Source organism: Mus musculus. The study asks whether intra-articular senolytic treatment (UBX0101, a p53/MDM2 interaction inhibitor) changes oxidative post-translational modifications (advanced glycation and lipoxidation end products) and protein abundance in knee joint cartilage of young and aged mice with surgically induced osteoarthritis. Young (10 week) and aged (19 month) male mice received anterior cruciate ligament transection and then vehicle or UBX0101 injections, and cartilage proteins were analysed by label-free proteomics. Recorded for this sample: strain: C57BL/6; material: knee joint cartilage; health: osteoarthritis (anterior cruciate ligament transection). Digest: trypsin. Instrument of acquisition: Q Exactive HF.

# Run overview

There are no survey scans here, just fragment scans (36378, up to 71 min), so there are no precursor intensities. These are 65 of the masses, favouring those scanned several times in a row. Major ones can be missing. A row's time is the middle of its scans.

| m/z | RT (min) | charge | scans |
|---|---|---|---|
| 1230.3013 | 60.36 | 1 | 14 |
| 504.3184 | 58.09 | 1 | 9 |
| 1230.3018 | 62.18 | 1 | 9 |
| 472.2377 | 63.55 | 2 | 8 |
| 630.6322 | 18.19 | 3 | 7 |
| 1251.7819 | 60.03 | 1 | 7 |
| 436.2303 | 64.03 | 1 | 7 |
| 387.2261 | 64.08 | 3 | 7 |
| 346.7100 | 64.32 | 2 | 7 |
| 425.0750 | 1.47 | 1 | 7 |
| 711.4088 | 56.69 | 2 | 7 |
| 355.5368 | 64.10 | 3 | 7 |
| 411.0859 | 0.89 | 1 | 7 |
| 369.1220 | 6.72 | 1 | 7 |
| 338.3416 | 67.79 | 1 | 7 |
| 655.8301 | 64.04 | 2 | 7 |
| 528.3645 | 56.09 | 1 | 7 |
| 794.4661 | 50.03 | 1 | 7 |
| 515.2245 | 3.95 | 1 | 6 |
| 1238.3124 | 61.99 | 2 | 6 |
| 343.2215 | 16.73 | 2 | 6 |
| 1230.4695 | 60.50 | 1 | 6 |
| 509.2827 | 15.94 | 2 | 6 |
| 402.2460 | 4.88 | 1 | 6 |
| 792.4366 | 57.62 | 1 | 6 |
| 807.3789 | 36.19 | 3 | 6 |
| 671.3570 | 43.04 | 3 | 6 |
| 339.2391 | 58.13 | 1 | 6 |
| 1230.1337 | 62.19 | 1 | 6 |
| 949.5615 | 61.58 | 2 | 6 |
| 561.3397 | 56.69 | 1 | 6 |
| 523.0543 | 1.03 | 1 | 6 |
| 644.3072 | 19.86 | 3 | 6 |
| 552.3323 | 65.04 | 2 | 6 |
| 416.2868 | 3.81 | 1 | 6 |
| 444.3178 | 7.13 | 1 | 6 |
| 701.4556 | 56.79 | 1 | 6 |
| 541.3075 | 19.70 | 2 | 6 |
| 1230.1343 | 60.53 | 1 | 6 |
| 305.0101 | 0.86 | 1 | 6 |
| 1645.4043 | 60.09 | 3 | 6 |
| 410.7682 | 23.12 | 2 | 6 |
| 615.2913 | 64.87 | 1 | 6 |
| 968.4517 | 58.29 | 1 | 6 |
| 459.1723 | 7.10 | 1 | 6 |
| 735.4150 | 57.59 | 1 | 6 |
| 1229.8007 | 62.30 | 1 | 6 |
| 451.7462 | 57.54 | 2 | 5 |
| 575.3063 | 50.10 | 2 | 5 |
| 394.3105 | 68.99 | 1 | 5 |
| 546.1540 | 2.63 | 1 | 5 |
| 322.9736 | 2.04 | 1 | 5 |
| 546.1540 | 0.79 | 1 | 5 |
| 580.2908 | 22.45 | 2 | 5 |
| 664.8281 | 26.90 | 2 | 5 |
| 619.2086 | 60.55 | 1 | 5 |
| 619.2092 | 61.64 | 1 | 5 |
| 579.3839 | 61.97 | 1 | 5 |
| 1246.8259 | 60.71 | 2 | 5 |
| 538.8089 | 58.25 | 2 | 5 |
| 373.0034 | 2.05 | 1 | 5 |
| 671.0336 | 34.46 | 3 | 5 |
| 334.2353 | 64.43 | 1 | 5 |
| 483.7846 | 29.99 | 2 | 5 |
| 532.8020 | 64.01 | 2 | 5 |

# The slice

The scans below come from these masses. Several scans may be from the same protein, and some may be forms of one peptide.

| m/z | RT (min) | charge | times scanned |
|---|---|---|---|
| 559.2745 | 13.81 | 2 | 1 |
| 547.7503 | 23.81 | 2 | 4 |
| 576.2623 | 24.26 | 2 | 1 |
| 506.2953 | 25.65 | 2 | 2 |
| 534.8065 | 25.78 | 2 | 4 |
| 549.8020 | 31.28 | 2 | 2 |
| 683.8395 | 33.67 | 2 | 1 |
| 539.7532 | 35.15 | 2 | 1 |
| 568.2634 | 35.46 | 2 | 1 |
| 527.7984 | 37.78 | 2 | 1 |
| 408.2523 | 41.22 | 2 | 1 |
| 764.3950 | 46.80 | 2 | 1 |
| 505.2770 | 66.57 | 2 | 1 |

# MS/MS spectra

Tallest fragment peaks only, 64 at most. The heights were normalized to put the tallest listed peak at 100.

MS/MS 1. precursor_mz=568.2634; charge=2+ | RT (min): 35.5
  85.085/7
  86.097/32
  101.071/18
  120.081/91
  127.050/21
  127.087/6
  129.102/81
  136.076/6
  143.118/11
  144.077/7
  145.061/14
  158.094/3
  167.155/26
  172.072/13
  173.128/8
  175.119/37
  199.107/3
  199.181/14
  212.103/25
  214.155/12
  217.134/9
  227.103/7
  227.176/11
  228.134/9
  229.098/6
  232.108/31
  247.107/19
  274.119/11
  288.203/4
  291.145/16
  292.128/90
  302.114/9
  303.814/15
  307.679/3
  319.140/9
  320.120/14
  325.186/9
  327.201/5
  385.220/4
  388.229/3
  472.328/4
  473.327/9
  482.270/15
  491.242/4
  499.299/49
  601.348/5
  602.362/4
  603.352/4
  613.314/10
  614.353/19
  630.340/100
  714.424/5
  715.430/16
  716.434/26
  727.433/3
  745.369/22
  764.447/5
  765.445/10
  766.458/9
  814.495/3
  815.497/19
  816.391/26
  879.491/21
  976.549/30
Assignment: [+57.0215]-DFADMPNLR (confidence 0.65); else anything else (confidence 0.35)
Source protein: Mimecan (Ogn, Q62000), if the peptide is right
Explained peaks:
- 175.119: y1
- 288.203: y2
- 499.299: y4
- 630.340: y5
- 745.369: y6
- 320.120: b2
- 158.094: y1-NH3
- 385.220: y3-NH3
- 482.270: y4-NH3
- 613.314: y5-NH3
- 302.114: b2-H2O
- 145.061: a1
- 292.128: a2
- 212.103: internal PN
- 228.134: internal NL
- 325.186: internal PNL
- 86.097: immonium L/I
- 120.081: immonium F

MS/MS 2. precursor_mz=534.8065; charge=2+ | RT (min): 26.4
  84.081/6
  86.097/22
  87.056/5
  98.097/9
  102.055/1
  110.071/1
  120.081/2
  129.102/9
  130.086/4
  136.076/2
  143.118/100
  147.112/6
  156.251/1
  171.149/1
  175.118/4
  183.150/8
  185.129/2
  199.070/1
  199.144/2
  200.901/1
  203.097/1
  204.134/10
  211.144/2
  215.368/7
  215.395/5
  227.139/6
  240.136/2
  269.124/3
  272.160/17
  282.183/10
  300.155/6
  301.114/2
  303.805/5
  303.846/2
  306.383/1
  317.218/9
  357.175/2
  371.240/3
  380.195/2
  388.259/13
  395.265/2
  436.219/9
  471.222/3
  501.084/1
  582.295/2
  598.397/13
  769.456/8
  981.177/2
Assignment: [+57.0215]-LEGNPIALGK (confidence 0.75); else anything else (confidence 0.25)
Source protein: Mimecan (Ogn, Q62000), if the peptide is right
Explained peaks:
- 147.112: y1
- 204.134: y2
- 317.218: y3
- 388.259: y4
- 598.397: y6
- 769.456: y8
- 300.155: b2
- 357.175: b3
- 471.222: b4
- 129.102: y1-H2O
- 130.086: y1-NH3
- 143.118: a1
- 272.160: a2
- 183.150: internal PI-CO
- 185.129: internal IA
- 211.144: internal PI
- 269.124: internal GNP
- 282.183: internal PIA
- 301.114: internal EGN
- 395.265: internal PIAL
- 84.081: immonium K-NH3
- 86.097: immonium L/I
- 87.056: immonium N
- 102.055: immonium E

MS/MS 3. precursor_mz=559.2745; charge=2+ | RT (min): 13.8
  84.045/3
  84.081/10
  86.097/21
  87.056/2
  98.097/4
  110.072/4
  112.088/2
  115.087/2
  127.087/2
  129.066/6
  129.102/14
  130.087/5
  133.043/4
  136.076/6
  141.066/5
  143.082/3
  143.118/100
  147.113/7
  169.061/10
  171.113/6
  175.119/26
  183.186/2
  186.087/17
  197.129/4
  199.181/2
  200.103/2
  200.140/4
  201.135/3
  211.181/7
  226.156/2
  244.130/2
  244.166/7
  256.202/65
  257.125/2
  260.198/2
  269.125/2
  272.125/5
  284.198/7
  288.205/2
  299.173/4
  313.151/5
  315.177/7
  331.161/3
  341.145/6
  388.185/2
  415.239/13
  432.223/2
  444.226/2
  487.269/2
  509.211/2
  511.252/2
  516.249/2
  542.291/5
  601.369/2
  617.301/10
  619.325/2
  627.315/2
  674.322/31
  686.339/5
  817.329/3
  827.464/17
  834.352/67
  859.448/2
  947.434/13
Assignment: [+57.0215]-LLC[+57.0215]GGGAAADR (confidence 0.90)
Source protein: Aldehyde dehydrogenase, mitochondrial (Aldh2, P47738)
Explained peaks:
- 175.119: y1
- 432.223: y4
- 617.301: y7
- 674.322: y8
- 834.352: y9
- 947.434: y10
- 171.113: b1
- 284.198: b2
- 444.226: b3
- 686.339: b7
- 817.329: y9-NH3
- 143.118: a1
- 256.202: a2
- 115.087: internal AA-CO
- 129.066: internal GA
- 143.082: internal AA
- 186.087: internal GGA
- 200.103: internal GAA
- 257.125: internal GGAA
- 86.097: immonium L/I
- 112.088: immonium R-NH3
- 133.043: immonium C(cam)

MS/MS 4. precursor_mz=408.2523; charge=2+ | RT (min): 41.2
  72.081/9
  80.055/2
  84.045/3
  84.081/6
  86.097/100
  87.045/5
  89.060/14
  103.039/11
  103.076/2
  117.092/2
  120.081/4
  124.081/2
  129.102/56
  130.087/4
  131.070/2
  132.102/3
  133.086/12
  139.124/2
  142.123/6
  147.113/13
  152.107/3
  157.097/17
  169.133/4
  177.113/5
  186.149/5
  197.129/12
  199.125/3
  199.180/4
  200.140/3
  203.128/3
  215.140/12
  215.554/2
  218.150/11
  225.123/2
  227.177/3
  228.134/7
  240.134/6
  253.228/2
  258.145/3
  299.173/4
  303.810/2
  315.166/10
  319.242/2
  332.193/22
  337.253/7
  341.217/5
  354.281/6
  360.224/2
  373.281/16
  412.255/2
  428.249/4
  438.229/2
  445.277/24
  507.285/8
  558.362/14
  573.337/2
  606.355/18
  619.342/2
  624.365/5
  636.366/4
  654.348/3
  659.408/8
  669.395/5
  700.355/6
Assignment: [+43.0058]-LTLLNAK (confidence 0.90)
Source protein: Mimecan (Ogn, Q62000)
Explained peaks:
- 147.113: y1
- 218.150: y2
- 332.193: y3
- 445.277: y4
- 558.362: y5
- 659.408: y6
- 157.097: b1
- 258.145: b2
- 669.395: b6
- 130.087: y1-NH3
- 200.140: y2-H2O
- 315.166: y3-NH3
- 428.249: y4-NH3
- 240.134: b2-H2O
- 129.102: a1
- 197.129: internal TL-H2O
- 199.180: internal LL-CO
- 215.140: internal TL
- 227.177: internal LL
- 228.134: internal LN
- 299.173: internal LNA
- 341.217: internal LLN
- 412.255: internal LLNA
- 84.081: immonium K-NH3
- 86.097: immonium L/I

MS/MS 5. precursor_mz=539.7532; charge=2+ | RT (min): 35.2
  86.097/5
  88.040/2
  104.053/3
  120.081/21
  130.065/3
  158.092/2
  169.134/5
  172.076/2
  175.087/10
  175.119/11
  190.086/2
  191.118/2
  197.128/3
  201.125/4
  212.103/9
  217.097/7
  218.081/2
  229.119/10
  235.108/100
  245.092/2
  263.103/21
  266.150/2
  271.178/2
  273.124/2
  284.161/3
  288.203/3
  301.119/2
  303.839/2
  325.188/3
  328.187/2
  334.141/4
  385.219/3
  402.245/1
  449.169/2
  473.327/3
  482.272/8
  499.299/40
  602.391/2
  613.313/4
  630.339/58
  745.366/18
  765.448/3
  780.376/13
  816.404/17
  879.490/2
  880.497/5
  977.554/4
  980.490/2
Assignment: DFADMPNLR (confidence 0.99)
Source protein: Mimecan (Ogn, Q62000)
Explained peaks:
- 175.119: y1
- 288.203: y2
- 402.245: y3
- 499.299: y4
- 630.339: y5
- 745.366: y6
- 816.404: y7
- 263.103: b2
- 334.141: b3
- 449.169: b4
- 158.092: y1-NH3
- 271.178: y2-NH3
- 385.219: y3-NH3
- 482.272: y4-NH3
- 613.313: y5-NH3
- 245.092: b2-H2O
- 88.040: a1
- 235.108: a2
- 212.103: internal PN
- 325.188: internal PNL
- 86.097: immonium L/I
- 104.053: immonium M
- 120.081: immonium F

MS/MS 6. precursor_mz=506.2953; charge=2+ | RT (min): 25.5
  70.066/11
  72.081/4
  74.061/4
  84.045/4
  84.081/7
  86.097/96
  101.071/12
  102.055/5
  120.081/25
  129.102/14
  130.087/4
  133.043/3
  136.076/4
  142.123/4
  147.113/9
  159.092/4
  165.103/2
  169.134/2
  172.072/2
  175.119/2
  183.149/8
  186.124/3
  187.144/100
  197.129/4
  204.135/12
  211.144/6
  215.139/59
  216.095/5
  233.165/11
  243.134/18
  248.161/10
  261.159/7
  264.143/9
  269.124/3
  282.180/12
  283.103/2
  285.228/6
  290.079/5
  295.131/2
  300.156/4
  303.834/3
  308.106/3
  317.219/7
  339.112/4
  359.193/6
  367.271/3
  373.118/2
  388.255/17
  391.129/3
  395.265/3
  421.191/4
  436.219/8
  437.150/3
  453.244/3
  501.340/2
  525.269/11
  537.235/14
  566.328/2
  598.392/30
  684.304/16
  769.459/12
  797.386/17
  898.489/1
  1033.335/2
Assignment: LEGNPIALGK (confidence 0.99)
Source protein: Mimecan (Ogn, Q62000)
Explained peaks:
- 147.113: y1
- 204.135: y2
- 317.219: y3
- 388.255: y4
- 501.340: y5
- 598.392: y6
- 769.459: y8
- 243.134: b2
- 300.156: b3
- 129.102: y1-H2O
- 130.087: y1-NH3
- 186.124: y2-H2O
- 215.139: a2
- 172.072: internal GN
- 183.149: internal PI-CO
- 211.144: internal PI
- 269.124: internal GNP
- 282.180: internal PIA
- 395.265: internal PIAL
- 70.066: immonium P
- 84.045: immonium E-H2O
- 84.081: immonium K-NH3
- 86.097: immonium L/I
- 102.055: immonium E

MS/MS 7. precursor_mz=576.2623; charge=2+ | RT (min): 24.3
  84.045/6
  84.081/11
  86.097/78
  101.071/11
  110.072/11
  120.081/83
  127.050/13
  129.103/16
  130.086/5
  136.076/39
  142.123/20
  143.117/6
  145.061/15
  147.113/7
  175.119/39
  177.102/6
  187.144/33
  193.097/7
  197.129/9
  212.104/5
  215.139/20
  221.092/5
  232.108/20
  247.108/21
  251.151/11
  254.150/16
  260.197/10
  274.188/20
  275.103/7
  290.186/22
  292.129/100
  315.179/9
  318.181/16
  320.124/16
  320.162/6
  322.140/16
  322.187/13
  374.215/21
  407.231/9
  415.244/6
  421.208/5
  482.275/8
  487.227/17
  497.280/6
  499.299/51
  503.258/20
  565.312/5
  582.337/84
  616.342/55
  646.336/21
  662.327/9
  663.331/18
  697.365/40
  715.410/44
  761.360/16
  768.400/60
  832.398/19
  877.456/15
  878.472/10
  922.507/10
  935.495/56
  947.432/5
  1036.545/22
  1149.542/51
Assignment: [+57.0215]-DFADM[+15.9949]PNLR (confidence 0.60); else D[+57.0215]FADM[+15.9949]PNLR (confidence 0.05); else anything else (confidence 0.35)
Localization is not certain.
Source protein: Mimecan (Ogn, Q62000), if the peptide is right
Explained peaks, taking the likeliest candidate:
- 175.119: y1
- 499.299: y4
- 646.336: y5
- 761.360: y6
- 832.398: y7
- 320.124: b2
- 482.275: y4-NH3
- 582.337: y5-CH4SO
- 697.365: y6-CH4SO
- 768.400: y7-CH4SO
- 145.061: a1
- 292.129: a2
- 86.097: immonium L/I
- 120.081: immonium F

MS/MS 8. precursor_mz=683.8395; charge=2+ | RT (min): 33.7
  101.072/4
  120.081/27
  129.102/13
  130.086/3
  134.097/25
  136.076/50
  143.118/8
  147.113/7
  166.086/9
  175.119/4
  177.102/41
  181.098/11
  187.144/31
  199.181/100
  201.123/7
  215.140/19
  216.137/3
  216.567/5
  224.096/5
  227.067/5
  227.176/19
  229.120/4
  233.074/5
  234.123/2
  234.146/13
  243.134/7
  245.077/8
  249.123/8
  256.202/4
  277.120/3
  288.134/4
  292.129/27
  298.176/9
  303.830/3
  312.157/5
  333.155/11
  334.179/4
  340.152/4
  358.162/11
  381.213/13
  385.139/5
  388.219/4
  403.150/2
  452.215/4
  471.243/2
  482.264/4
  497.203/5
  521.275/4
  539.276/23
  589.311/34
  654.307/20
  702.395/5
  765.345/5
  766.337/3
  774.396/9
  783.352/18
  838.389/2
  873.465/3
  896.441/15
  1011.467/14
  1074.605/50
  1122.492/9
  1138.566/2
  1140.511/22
Assignment: LIEDIEDGTFSK (confidence 0.99)
Source protein: Mimecan (Ogn, Q62000)
Explained peaks:
- 147.113: y1
- 234.146: y2
- 381.213: y3
- 482.264: y4
- 539.276: y5
- 654.307: y6
- 783.352: y7
- 896.441: y8
- 1011.467: y9
- 1140.511: y10
- 227.176: b2
- 471.243: b4
- 129.102: y1-H2O
- 130.086: y1-NH3
- 216.137: y2-H2O
- 521.275: y5-H2O
- 765.345: y7-H2O
- 766.337: y7-NH3
- 1122.492: y10-H2O
- 199.181: a2
- 340.152: internal IED-H2O
- 358.162: internal IED
- 120.081: immonium F

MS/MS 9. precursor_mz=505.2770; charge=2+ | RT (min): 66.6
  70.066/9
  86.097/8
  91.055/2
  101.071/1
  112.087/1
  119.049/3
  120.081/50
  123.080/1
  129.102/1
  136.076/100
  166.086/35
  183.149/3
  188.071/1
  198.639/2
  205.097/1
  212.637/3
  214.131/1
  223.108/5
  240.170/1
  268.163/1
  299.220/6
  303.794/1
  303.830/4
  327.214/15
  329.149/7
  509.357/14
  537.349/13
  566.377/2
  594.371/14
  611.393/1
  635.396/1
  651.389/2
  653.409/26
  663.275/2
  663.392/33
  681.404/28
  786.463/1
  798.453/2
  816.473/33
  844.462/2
Assignment: [+57.0215]-RLPIGSYF (confidence 0.85); else anything else (confidence 0.15)
Source protein: Mimecan (Ogn, Q62000)
Explained peaks:
- 166.086: y1
- 329.149: y2
- 214.131: b1
- 327.214: b2
- 537.349: b4
- 594.371: b5
- 681.404: b6
- 844.462: b7
- 663.392: b6-H2O
- 299.220: a2
- 509.357: a4
- 566.377: a5
- 653.409: a6
- 816.473: a7
- 268.163: internal PIG
- 70.066: immonium P
- 86.097: immonium L/I
- 112.087: immonium R-NH3
- 120.081: immonium F
- 136.076: immonium Y

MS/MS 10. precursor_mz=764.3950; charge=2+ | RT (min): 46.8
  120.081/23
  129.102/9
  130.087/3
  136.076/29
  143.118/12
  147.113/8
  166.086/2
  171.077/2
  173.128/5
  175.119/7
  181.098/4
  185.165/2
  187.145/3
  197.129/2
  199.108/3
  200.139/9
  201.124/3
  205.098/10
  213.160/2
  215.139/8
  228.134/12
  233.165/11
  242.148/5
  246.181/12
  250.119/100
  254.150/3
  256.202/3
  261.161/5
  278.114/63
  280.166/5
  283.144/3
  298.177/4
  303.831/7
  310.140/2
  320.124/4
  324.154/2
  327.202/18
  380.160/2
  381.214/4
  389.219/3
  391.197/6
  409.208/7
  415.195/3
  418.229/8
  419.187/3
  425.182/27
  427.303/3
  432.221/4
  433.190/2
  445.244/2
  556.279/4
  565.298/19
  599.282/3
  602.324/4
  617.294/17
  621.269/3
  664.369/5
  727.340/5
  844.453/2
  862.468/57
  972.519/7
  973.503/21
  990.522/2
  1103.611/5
Assignment: [+57.0215]-GYFIQPTVFGDVK (confidence 0.75); else anything else (confidence 0.25)
Source protein: Aldehyde dehydrogenase, mitochondrial (Aldh2, P47738), if the peptide is right
Explained peaks:
- 147.113: y1
- 246.181: y2
- 418.229: y4
- 565.298: y5
- 664.369: y6
- 862.468: y8
- 990.522: y9
- 1103.611: y10
- 278.114: b2
- 425.182: b3
- 129.102: y1-H2O
- 130.087: y1-NH3
- 844.453: y8-H2O
- 972.519: y9-H2O
- 973.503: y9-NH3
- 250.119: a2
- 173.128: internal TV-CO
- 181.098: internal PT-H2O
- 199.108: internal PT
- 201.124: internal TV
- 205.098: internal FG
- 233.165: internal FI-CO
- 242.148: internal IQ
- 261.161: internal FI
- 280.166: internal PTV-H2O
- 298.177: internal PTV
- 320.124: internal FGD
- 389.219: internal FIQ
- 445.244: internal PTVF
- 617.294: internal PTVFGD
- 120.081: immonium F
- 136.076: immonium Y

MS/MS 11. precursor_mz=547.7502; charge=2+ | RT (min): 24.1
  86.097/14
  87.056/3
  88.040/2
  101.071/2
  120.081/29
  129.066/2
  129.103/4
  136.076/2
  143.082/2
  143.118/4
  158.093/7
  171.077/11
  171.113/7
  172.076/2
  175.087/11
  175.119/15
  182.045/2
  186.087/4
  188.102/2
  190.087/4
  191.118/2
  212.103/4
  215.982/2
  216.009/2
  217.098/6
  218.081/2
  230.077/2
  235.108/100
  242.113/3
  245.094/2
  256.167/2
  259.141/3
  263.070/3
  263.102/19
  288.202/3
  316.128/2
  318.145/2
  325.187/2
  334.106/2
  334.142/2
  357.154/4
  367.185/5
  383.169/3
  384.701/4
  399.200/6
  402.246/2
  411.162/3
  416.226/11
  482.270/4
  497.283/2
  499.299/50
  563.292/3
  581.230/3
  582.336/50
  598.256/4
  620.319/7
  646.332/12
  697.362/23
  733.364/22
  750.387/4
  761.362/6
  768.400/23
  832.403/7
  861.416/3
Compared with scan 5, the neutral mass is about 15.99 Da heavier. The peaks in common include scan 5's b2, b3, y1, y2, y3 and y4. Shifted by that mass: scan 5's y5 to 646.332, y6 to 761.362, y7 to 832.403.
Assignment: DFADM[+15.9949]PNLR (confidence 0.99)
Source protein: Mimecan (Ogn, Q62000)
Explained peaks:
- 175.119: y1
- 288.202: y2
- 402.246: y3
- 499.299: y4
- 646.332: y5
- 761.362: y6
- 832.403: y7
- 263.102: b2
- 334.142: b3
- 158.093: y1-NH3
- 482.270: y4-NH3
- 582.336: y5-CH4SO
- 697.362: y6-CH4SO
- 768.400: y7-CH4SO
- 245.094: b2-H2O
- 316.128: b3-H2O
- 88.040: a1
- 235.108: a2
- 212.103: internal PN
- 263.070: internal DM[+15.9949]
- 325.187: internal PNL
- 334.106: internal ADM[+15.9949]
- 86.097: immonium L/I
- 87.056: immonium N
- 120.081: immonium F

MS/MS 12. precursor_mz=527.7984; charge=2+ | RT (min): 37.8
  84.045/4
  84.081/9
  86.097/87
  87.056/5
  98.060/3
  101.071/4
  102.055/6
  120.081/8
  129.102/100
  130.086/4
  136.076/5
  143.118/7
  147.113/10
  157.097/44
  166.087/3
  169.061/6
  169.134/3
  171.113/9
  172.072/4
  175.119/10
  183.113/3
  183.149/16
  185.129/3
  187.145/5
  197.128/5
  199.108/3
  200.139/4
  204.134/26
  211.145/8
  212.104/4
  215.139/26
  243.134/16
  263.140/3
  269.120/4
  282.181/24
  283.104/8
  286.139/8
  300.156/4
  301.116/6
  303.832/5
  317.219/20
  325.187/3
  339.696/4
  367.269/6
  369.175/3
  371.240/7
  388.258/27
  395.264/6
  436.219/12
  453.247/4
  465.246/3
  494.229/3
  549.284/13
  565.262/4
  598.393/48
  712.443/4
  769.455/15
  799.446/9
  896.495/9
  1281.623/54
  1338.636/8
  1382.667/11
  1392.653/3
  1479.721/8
Relative to scan 6, this peptide measures about 43.01 Da heavier. Shared peaks include scan 6's y1, y2, y3, y4, y6 and y8. Moved by the same mass: scan 6's b2 to 286.139.
Assignment: [+43.0058]-LEGNPIALGK (confidence 0.90)
Source protein: Mimecan (Ogn, Q62000)
Explained peaks:
- 147.113: y1
- 204.134: y2
- 317.219: y3
- 388.258: y4
- 598.393: y6
- 769.455: y8
- 157.097: b1
- 286.139: b2
- 130.086: y1-NH3
- 129.102: a1
- 143.118: internal LG-CO
- 171.113: internal LG
- 172.072: internal GN
- 183.149: internal PI-CO
- 185.129: internal IA
- 211.145: internal PI
- 212.104: internal NP
- 282.181: internal PIA
- 283.104: internal EGN-H2O
- 301.116: internal EGN
- 325.187: internal NPI
- 395.264: internal PIAL
- 84.045: immonium E-H2O
- 84.081: immonium K-NH3
- 86.097: immonium L/I
- 87.056: immonium N
- 102.055: immonium E

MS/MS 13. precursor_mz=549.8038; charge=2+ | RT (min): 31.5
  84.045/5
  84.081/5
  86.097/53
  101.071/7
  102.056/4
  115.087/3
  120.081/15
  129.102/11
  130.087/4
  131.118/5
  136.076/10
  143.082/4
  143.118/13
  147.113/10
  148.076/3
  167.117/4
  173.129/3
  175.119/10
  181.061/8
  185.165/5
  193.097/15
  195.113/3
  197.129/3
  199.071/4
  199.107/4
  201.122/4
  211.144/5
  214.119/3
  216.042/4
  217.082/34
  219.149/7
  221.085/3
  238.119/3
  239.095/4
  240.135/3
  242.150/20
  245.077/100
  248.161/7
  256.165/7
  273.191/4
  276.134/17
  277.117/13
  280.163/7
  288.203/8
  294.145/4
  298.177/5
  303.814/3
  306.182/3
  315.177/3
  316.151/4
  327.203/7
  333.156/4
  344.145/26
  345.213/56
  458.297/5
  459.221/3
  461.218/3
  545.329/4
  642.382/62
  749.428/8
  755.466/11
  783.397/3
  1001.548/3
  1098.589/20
Assignment: DEVIPSLPTK (confidence 0.99)
Source protein: Mimecan (Ogn, Q62000)
Explained peaks:
- 147.113: y1
- 248.161: y2
- 345.213: y3
- 458.297: y4
- 545.329: y5
- 642.382: y6
- 755.466: y7
- 245.077: b2
- 344.145: b3
- 129.102: y1-H2O
- 130.087: y1-NH3
- 327.203: y3-H2O
- 217.082: a2
- 316.151: a3
- 173.129: internal SL-CO
- 199.107: internal PT
- 201.122: internal SL
- 211.144: internal IP
- 280.163: internal IPS-H2O
- 298.177: internal IPS
- 84.045: immonium E-H2O
- 84.081: immonium K-NH3
- 86.097: immonium L/I
- 102.056: immonium E

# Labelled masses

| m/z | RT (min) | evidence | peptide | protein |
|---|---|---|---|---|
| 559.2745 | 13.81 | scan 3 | [+57.0215]-LLC[+57.0215]GGGAAADR | Aldh2 |
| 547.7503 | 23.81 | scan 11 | DFADM[+15.9949]PNLR | Ogn |
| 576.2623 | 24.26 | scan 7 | [+57.0215]-DFADM[+15.9949]PNLR (uncertain) | Ogn, if the peptide is right |
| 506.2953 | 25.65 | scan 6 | LEGNPIALGK | Ogn |
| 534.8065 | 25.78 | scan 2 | [+57.0215]-LEGNPIALGK (uncertain) | Ogn, if the peptide is right |
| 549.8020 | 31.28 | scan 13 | DEVIPSLPTK | Ogn |
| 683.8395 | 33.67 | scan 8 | LIEDIEDGTFSK | Ogn |
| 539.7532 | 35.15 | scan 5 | DFADMPNLR | Ogn |
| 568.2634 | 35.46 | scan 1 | [+57.0215]-DFADMPNLR (uncertain) | Ogn, if the peptide is right |
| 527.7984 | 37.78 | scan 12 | [+43.0058]-LEGNPIALGK | Ogn |
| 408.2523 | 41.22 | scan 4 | [+43.0058]-LTLLNAK | Ogn |
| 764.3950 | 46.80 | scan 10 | [+57.0215]-GYFIQPTVFGDVK (uncertain) | Aldh2, if the peptide is right |
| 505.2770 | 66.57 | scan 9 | [+57.0215]-RLPIGSYF | Ogn |

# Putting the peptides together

- Scans 4, 5, 6, 8, 9, 11, 12 and 13: 6 peptides of Mimecan (Ogn, Q62000). These scans cover residues 76-85, 138-146, 154-165, 189-195, 272-281 and 291-298 of its 298 residues. Scans 1, 2 and 7 may belong here too.